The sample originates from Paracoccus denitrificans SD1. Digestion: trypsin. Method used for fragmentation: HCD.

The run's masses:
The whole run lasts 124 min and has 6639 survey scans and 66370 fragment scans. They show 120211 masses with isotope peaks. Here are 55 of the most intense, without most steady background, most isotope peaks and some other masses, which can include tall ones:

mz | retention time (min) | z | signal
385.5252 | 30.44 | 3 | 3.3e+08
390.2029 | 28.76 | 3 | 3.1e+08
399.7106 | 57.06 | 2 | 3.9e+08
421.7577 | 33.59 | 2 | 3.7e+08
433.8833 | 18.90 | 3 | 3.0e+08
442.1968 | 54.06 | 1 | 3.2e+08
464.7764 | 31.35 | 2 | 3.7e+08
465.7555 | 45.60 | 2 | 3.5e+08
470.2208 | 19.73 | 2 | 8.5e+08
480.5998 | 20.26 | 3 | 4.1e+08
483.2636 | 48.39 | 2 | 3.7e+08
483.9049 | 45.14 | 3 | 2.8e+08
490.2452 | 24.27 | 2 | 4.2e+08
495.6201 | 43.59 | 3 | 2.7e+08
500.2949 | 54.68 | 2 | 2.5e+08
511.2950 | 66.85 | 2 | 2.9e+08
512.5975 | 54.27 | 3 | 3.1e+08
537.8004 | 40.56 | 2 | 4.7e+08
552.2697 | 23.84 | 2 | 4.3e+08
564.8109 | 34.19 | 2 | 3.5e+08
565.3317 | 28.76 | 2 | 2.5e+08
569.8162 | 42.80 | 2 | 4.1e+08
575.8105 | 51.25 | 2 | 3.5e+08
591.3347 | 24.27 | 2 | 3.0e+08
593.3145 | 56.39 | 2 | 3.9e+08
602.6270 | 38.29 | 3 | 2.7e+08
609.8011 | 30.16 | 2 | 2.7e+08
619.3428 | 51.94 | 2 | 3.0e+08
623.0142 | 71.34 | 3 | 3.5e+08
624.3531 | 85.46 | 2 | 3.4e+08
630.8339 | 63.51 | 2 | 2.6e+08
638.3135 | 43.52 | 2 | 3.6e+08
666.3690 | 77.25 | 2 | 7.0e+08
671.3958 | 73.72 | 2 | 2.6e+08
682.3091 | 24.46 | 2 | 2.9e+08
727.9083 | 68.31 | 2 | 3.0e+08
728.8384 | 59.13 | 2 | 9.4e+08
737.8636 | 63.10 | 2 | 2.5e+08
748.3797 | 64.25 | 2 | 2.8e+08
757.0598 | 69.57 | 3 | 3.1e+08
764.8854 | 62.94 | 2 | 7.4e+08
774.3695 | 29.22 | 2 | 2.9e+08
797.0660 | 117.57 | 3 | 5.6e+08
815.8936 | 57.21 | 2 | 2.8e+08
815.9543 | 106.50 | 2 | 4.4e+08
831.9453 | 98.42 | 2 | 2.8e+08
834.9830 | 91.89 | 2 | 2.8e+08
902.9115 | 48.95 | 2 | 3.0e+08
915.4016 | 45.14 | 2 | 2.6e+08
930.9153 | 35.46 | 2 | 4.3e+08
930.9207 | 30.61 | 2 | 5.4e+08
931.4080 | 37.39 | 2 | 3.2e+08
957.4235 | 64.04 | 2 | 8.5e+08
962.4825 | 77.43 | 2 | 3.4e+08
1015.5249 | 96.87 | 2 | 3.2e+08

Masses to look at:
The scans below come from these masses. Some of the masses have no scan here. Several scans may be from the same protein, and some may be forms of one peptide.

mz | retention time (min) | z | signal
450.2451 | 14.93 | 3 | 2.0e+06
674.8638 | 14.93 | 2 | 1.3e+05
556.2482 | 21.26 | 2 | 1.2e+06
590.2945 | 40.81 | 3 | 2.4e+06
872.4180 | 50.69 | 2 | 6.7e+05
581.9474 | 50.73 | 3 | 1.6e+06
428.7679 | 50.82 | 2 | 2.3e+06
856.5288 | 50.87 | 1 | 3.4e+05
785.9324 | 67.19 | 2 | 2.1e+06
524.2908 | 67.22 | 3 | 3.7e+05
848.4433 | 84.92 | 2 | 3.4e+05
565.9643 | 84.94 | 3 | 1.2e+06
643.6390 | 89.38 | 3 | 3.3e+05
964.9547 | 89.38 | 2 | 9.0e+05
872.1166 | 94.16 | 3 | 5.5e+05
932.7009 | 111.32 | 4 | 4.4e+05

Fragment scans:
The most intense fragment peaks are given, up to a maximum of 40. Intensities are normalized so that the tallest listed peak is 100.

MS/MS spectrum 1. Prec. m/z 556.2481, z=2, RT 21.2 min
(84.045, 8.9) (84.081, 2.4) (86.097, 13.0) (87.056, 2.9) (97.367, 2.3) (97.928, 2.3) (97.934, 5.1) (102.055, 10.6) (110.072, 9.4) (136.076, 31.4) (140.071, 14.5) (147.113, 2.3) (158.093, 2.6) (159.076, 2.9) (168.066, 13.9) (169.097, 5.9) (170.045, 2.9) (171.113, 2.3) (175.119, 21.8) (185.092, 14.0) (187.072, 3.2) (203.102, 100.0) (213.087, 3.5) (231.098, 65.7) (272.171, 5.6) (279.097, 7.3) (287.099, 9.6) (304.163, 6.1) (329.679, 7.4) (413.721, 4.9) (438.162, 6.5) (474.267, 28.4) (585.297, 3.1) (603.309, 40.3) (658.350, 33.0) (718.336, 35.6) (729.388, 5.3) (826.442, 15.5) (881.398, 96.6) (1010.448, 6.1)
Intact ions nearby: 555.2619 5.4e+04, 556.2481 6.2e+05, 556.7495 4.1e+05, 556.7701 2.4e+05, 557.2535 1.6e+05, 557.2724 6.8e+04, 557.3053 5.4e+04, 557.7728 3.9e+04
Potential peptides:
1. TEYDEGLER, confident
Peak assignments:
* 175.12 = y1 +R
* 304.16 = y2 +E
* 474.27 = y4 +GL
* 603.31 = y5 +E
* 718.34 = y6 +D
* 881.40 = y7 +Y
* 1010.45 = y8 +E
* 231.10 = b2 +TE
* 158.09 = y1-NH3
* 585.30 = y5-H2O
* 213.09 = b2-H2O
* 203.10 = a2
* 159.08 = int. EG-CO
* 171.11 = int. GL
* 187.07 = int. EG
* 279.10 = int. YD
* 84.05 = immonium E-H2O
* 86.10 = immonium L/I
* 102.06 = immonium E
* 136.08 = immonium Y

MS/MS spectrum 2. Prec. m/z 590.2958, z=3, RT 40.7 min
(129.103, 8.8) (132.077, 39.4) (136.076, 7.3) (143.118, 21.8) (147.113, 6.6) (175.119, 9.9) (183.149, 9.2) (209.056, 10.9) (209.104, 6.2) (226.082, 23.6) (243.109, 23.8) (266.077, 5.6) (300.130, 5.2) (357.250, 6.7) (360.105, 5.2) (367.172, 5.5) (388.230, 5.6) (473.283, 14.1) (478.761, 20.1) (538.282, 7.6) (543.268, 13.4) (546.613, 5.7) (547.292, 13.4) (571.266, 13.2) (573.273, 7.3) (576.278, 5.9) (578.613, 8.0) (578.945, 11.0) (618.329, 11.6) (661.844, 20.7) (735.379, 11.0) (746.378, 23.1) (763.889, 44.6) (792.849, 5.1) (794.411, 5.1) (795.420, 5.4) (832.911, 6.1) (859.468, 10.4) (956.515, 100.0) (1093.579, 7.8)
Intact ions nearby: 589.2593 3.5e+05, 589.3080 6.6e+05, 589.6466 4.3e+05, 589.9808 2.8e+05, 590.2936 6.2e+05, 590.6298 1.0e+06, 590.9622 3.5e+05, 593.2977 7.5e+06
Potential peptides:
1. NQGFSAAHPLGTDQLGR, confident
Peak assignments:
* 175.12 = y1 +R
* 473.28 = y4 +QLG
* 746.38 = y7 +GTD
* 859.47 = y8 +L
* 956.52 = y9 +P
* 478.76 = y9++
* 1093.58 = y10 +H
* 547.29 = y10++
* 618.33 = y12++ +AA
* 661.84 = y13++ +S
* 735.38 = y14++ +F
* 763.89 = y15++ +G
* 243.11 = b2 +NQ
* 300.13 = b3 +G
* 538.28 = y10-H2O++
* 226.08 = b2-NH3
* 209.10 = int. AH
* 367.17 = int. SAAH

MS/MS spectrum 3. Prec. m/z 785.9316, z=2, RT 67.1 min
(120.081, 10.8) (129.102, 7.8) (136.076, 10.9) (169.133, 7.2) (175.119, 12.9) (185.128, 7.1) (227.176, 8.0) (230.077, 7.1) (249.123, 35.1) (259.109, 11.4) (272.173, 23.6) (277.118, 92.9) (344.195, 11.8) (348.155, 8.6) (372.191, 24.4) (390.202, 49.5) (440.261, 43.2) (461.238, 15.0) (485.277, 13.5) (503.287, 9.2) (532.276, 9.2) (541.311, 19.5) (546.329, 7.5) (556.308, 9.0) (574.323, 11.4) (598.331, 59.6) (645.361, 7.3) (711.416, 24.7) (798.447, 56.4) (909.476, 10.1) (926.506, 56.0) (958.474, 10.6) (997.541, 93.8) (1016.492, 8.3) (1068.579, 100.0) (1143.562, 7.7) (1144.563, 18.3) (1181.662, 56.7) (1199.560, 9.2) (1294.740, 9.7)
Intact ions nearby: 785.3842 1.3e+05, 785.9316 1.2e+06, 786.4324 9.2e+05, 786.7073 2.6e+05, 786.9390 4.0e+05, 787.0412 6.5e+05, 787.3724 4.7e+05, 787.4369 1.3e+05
Potential peptides:
1. EFILAAQSIGTPAPR, confident
Peak assignments:
* 175.12 = y1 +R
* 272.17 = y2 +P
* 440.26 = y4 +PA
* 541.31 = y5 +T
* 598.33 = y6 +G
* 711.42 = y7 +I
* 798.45 = y8 +S
* 926.51 = y9 +Q
* 997.54 = y10 +A
* 1068.58 = y11 +A
* 1181.66 = y12 +L
* 1294.74 = y13 +I
* 277.12 = b2 +EF
* 390.20 = b3 +I
* 503.29 = b4 +L
* 574.32 = b5 +A
* 645.36 = b6 +A
* 909.48 = y9-NH3
* 259.11 = b2-H2O
* 372.19 = b3-H2O
* 485.28 = b4-H2O
* 556.31 = b5-H2O
* 249.12 = a2
* 546.33 = a5
* 185.13 = int. LA
* 227.18 = int. IL
* 120.08 = immonium F

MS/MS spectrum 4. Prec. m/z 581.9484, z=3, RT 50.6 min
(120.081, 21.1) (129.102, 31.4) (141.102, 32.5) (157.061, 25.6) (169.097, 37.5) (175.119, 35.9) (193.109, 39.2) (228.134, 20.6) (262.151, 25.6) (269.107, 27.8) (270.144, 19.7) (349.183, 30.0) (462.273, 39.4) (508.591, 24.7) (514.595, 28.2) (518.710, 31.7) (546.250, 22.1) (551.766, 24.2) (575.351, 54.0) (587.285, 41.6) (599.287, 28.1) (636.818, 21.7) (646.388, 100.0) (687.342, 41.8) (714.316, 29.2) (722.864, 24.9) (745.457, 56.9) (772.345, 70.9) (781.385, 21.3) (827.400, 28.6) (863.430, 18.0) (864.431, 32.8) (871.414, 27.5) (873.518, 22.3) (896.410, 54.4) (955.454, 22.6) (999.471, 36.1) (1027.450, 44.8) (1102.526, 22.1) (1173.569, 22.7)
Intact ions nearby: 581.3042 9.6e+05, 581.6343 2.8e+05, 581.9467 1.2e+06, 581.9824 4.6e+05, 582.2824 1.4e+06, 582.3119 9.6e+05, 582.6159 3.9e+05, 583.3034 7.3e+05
Potential peptides:
1. SDPATVAFQLDHAESR, confident
Peak assignments:
* 175.12 = y1 +R
* 262.15 = y2 +S
* 599.29 = y5 +HAE
* 714.32 = y6 +D
* 827.40 = y7 +L
* 955.45 = y8 +Q
* 1102.53 = y9 +F
* 551.77 = y9++
* 1173.57 = y10 +A
* 587.29 = y10++
* 636.82 = y11++ +V
* 687.34 = y12++ +T
* 722.86 = y13++ +A
* 514.60 = y14+++ +P
* 270.14 = int. PAT
* 120.08 = immonium F
Further peaks fit a co-eluting peptide: KGDTGSPEVQVAILSSR [z=3] - y3 349.18, b6 546.25, y5 575.35, y6 646.39, y7 745.46, b8 772.35, b9 871.41, y8 873.52, b10 999.47

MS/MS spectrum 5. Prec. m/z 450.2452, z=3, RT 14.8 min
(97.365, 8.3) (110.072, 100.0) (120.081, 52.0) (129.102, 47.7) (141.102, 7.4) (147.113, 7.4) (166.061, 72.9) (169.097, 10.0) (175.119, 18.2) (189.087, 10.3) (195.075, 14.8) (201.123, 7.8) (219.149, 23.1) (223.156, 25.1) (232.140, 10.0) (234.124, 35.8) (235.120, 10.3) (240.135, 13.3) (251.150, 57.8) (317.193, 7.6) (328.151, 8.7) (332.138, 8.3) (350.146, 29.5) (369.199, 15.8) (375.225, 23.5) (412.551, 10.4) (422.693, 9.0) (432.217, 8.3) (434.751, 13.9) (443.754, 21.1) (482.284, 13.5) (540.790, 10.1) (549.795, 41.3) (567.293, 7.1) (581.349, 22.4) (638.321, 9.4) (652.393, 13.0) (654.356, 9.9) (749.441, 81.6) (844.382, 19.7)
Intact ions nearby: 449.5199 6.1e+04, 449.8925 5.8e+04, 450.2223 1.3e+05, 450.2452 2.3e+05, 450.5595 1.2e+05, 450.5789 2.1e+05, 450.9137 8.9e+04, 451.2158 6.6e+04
Potential peptides:
1. IHPDHPAVIHGR, confident
Peak assignments:
* 175.12 = y1 +R
* 232.14 = y2 +G
* 369.20 = y3 +H
* 482.28 = y4 +I
* 581.35 = y5 +V
* 652.39 = y6 +A
* 749.44 = y7 +P
* 375.23 = y7++
* 443.75 = y8++ +H
* 549.80 = y10++ +PD
* 412.55 = y11+++ +H
* 251.15 = b2 +IH
* 540.79 = y10-H2O++
* 223.16 = a2
* 141.10 = int. PA-CO
* 169.10 = int. PA
* 235.12 = int. HP
* 350.15 = int. HPD
* 110.07 = immonium H

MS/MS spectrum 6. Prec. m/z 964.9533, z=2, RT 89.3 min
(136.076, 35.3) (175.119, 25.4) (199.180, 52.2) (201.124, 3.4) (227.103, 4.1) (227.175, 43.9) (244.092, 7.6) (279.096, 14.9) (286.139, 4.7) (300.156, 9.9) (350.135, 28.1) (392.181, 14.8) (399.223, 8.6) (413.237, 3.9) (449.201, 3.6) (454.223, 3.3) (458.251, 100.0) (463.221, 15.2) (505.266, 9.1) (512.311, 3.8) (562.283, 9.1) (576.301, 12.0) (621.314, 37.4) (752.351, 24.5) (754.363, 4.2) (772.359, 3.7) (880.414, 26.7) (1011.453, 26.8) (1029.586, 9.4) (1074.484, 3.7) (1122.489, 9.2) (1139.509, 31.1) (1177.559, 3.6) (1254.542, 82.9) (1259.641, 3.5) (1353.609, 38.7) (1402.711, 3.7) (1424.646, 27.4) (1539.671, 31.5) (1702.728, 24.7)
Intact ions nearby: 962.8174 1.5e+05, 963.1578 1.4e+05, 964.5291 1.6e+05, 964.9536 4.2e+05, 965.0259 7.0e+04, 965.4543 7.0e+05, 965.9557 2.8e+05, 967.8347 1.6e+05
Potential peptides:
1. LLYDAVDQMQMYPWR, confident
Peak assignments:
* 175.12 = y1 +R
* 458.25 = y3 +PW
* 621.31 = y4 +Y
* 752.35 = y5 +M
* 880.41 = y6 +Q
* 1011.45 = y7 +M
* 1139.51 = y8 +Q
* 1254.54 = y9 +D
* 1353.61 = y10 +V
* 1424.65 = y11 +A
* 1539.67 = y12 +D
* 1702.73 = y13 +Y
* 227.18 = b2 +LL
* 505.27 = b4 +YD
* 576.30 = b5 +A
* 1177.56 = b10
* 1122.49 = y8-NH3
* 199.18 = a2
* 244.09 = int. DQ
* 279.10 = int. YD
* 286.14 = int. DAV
* 350.14 = int. YDA
* 392.18 = int. LYD
* 449.20 = int. YDAV
* 463.22 = int. LYDA
* 136.08 = immonium Y

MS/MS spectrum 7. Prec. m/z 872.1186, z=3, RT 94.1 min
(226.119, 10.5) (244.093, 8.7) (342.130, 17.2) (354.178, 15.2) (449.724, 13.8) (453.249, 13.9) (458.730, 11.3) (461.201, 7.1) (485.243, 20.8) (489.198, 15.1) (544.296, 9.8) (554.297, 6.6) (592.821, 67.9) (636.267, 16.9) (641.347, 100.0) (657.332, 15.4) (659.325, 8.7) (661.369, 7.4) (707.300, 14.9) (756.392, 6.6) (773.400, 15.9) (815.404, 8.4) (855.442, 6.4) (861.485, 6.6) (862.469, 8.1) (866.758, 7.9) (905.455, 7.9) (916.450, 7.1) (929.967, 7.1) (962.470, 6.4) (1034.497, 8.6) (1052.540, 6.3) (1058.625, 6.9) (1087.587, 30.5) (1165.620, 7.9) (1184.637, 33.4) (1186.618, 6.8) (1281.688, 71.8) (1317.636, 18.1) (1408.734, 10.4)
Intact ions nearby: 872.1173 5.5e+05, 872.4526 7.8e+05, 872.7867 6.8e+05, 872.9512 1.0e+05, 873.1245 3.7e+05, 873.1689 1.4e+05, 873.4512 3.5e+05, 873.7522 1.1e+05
Potential peptides:
1. GFPQQVTFNTAAAPPPETVLQAMAK, fairly confident
Peak assignments:
* 661.37 = y6
* 861.49 = y8 +TV
* 1087.59 = y10 +PE
* 544.30 = y10++
* 1184.64 = y11 +P
* 592.82 = y11++
* 1281.69 = y12 +P
* 641.35 = y12++
* 855.44 = y17++
* 657.33 = b6
* 905.46 = b8 +TF
* 226.12 = int. PQ
* 354.18 = int. PQQ
* 453.25 = int. PQQV
* 554.30 = int. PQQVT

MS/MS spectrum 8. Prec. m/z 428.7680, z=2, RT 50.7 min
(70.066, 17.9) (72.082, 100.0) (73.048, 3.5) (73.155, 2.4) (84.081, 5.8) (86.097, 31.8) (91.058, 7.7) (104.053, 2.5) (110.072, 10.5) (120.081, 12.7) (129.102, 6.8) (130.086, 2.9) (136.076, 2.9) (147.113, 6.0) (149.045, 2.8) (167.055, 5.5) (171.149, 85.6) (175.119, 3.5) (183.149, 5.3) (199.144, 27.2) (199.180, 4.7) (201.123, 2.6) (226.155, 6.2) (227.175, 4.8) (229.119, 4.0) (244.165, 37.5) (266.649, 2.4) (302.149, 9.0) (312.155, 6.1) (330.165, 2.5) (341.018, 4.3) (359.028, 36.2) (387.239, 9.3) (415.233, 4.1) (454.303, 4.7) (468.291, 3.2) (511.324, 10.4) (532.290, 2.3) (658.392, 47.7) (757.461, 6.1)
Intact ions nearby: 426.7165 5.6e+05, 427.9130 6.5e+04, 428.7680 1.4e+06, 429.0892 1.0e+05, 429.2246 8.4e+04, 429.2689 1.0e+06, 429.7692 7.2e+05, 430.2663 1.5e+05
Potential peptides:
1. VVFGPLPK, confident
Peak assignments:
* 147.11 = y1 +K
* 244.17 = y2 +P
* 454.30 = y4 +PL
* 511.32 = y5 +G
* 658.39 = y6 +F
* 757.46 = y7 +V
* 199.14 = b2 +VV
* 129.10 = y1-H2O
* 130.09 = y1-NH3
* 226.16 = y2-H2O
* 171.15 = a2
* 302.15 = int. FGP
* 415.23 = int. FGPL
* 70.07 = immonium P
* 72.08 = immonium V
* 84.08 = immonium K-NH3
* 86.10 = immonium L/I
* 120.08 = immonium F

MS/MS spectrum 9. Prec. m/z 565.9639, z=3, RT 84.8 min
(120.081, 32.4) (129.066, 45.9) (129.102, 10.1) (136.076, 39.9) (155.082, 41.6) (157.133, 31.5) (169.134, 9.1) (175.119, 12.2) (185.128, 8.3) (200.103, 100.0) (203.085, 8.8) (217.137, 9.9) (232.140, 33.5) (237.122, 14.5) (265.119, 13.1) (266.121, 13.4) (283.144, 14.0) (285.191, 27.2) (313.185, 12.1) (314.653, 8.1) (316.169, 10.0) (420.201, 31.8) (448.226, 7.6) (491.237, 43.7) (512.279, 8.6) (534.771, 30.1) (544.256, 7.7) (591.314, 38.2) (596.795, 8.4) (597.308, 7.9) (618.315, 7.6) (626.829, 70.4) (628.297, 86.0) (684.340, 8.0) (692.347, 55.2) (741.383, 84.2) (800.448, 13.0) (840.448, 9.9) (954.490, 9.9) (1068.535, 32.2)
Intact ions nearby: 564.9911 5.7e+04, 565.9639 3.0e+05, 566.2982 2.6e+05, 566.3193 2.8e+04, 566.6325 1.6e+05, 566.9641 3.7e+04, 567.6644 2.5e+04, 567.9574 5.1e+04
Potential peptides:
1. GAALMALNNVIHAGMGR, confident
Peak assignments:
* 175.12 = y1 +R
* 232.14 = y2 +G
* 420.20 = y4 +GM
* 491.24 = y5 +A
* 628.30 = y6 +H
* 314.65 = y6++
* 741.38 = y7 +I
* 840.45 = y8 +V
* 954.49 = y9 +N
* 1068.54 = y10 +N
* 534.77 = y10++
* 591.31 = y11++ +L
* 626.83 = y12++ +A
* 692.35 = y13++ +M
* 129.07 = b2 +GA
* 200.10 = b3 +A
* 313.19 = b4 +L
* 618.32 = y12-NH3++
* 285.19 = a4
* 157.13 = int. AL-CO
* 185.13 = int. AL
* 203.09 = int. MA
* 316.17 = int. ALM

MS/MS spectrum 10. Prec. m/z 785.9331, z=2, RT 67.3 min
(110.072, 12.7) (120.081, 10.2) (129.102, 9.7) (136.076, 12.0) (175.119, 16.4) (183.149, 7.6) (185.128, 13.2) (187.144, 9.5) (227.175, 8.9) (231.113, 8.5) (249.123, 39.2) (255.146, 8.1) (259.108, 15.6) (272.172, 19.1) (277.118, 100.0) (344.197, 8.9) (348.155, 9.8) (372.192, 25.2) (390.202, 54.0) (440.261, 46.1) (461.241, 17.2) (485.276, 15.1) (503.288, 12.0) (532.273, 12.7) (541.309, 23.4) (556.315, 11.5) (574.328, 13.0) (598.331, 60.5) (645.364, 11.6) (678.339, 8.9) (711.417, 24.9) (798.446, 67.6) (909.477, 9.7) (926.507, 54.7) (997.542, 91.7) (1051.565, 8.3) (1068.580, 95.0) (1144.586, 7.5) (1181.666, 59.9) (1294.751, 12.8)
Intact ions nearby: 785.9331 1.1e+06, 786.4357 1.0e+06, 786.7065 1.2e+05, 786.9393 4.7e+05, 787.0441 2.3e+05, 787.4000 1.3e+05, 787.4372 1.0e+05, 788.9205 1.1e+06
The same precursor as scan 3 and at about the same time. Recurring here: scan 3's y6, y7, y8, y9, y10, y11, y12 and y13.
Potential peptides:
1. EFILAAQSIGTPAPR, confident
Peak assignments:
* 175.12 = y1 +R
* 272.17 = y2 +P
* 440.26 = y4 +PA
* 541.31 = y5 +T
* 598.33 = y6 +G
* 711.42 = y7 +I
* 798.45 = y8 +S
* 926.51 = y9 +Q
* 997.54 = y10 +A
* 1068.58 = y11 +A
* 1181.67 = y12 +L
* 1294.75 = y13 +I
* 277.12 = b2 +EF
* 390.20 = b3 +I
* 503.29 = b4 +L
* 574.33 = b5 +A
* 645.36 = b6 +A
* 255.15 = y2-NH3
* 909.48 = y9-NH3
* 259.11 = b2-H2O
* 372.19 = b3-H2O
* 485.28 = b4-H2O
* 556.32 = b5-H2O
* 249.12 = a2
* 185.13 = int. LA
* 227.18 = int. IL
* 120.08 = immonium F

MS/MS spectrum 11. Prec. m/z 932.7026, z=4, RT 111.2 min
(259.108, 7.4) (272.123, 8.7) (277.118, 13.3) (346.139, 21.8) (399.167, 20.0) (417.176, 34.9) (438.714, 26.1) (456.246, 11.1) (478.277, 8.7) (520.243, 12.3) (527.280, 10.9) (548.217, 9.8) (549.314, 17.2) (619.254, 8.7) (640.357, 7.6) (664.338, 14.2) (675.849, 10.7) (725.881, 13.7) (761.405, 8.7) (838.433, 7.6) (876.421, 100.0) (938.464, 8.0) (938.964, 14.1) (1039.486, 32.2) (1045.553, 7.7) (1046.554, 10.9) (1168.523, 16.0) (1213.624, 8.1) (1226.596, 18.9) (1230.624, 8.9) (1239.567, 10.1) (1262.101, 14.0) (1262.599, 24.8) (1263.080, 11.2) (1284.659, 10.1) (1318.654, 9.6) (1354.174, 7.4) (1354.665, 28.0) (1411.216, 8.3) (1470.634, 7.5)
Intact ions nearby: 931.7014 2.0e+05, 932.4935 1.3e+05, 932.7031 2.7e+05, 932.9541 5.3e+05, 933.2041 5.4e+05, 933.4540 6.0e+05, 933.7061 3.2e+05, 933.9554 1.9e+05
Potential peptides:
1. EFSAMAAEALALAGVRPLVVDFDDAEYPDDAPHPK, fairly confident
Peak assignments:
* 478.28 = y4
* 549.31 = y5 +A
* 664.34 = y6 +D
* 876.42 = y8 +PD
* 438.71 = y8++
* 1039.49 = y9 +Y
* 520.24 = y9++
* 1168.52 = y10 +E
* 1239.57 = y11 +A
* 1226.60 = y22++
* 1262.10 = y23++ +A
* 1318.65 = y24++ +L
* 1354.17 = y25++ +A
* 277.12 = b2 +EF
* 259.11 = b2-H2O
* 346.14 = b3-H2O
* 417.18 = b4-H2O
* 548.22 = b5-H2O
* 619.25 = b6-H2O
* 272.12 = int. AAE
* 1262.60 = y23++ isotope

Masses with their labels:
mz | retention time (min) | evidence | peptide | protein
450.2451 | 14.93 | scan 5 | IHPDHPAVIHGR | 3-methylmercaptopropionyl-CoA ligase (A1B122)
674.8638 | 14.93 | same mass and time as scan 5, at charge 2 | IHPDHPAVIHGR | 3-methylmercaptopropionyl-CoA ligase (A1B122)
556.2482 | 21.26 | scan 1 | TEYDEGLER | 3-methylmercaptopropionyl-CoA ligase (A1B122)
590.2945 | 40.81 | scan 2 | NQGFSAAHPLGTDQLGR | Binding-protein-dependent transport systems inner membrane component (A1AZM4)
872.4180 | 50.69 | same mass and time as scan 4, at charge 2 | SDPATVAFQLDHAESR | 3-methylmercaptopropionyl-CoA ligase (A1B122)
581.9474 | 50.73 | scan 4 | SDPATVAFQLDHAESR | 3-methylmercaptopropionyl-CoA ligase (A1B122)
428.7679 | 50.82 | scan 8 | VVFGPLPK | 3-methylmercaptopropionyl-CoA ligase (A1B122)
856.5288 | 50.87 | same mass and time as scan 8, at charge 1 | VVFGPLPK | 3-methylmercaptopropionyl-CoA ligase (A1B122)
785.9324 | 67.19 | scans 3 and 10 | EFILAAQSIGTPAPR | Binding-protein-dependent transport systems inner membrane component (A1AZM4)
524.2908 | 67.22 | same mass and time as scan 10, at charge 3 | EFILAAQSIGTPAPR | Binding-protein-dependent transport systems inner membrane component (A1AZM4)
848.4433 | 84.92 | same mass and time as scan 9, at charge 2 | GAALMALNNVIHAGMGR | 3-methylmercaptopropionyl-CoA ligase (A1B122)
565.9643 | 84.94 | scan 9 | GAALMALNNVIHAGMGR | 3-methylmercaptopropionyl-CoA ligase (A1B122)
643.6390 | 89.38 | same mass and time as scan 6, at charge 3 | LLYDAVDQMQMYPWR | Binding-protein-dependent transport systems inner membrane component (A1AZM4)
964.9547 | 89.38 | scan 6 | LLYDAVDQMQMYPWR | Binding-protein-dependent transport systems inner membrane component (A1AZM4)
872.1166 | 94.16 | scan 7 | GFPQQVTFNTAAAPPPETVLQAMAK | 3-methylmercaptopropionyl-CoA ligase (A1B122)
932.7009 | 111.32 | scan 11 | EFSAMAAEALALAGVRPLVVDFDDAEYPDDAPHPK | 3-methylmercaptopropionyl-CoA ligase (A1B122)

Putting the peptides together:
- Scans 1, 4, 5, 7, 8, 9 and 11: 7 peptides of 3-methylmercaptopropionyl-CoA ligase (Pden_1108, A1B122). These scans cover residues 2-10, 30-41, 103-118, 125-159, 212-228, 300-324 and 521-528 of its 551 residues.
- Scans 2, 3, 6 and 10: 3 peptides of Binding-protein-dependent transport systems inner membrane component (Pden_0606, A1AZM4). These scans cover residues 84-100, 213-227 and 276-290 of its 323 residues.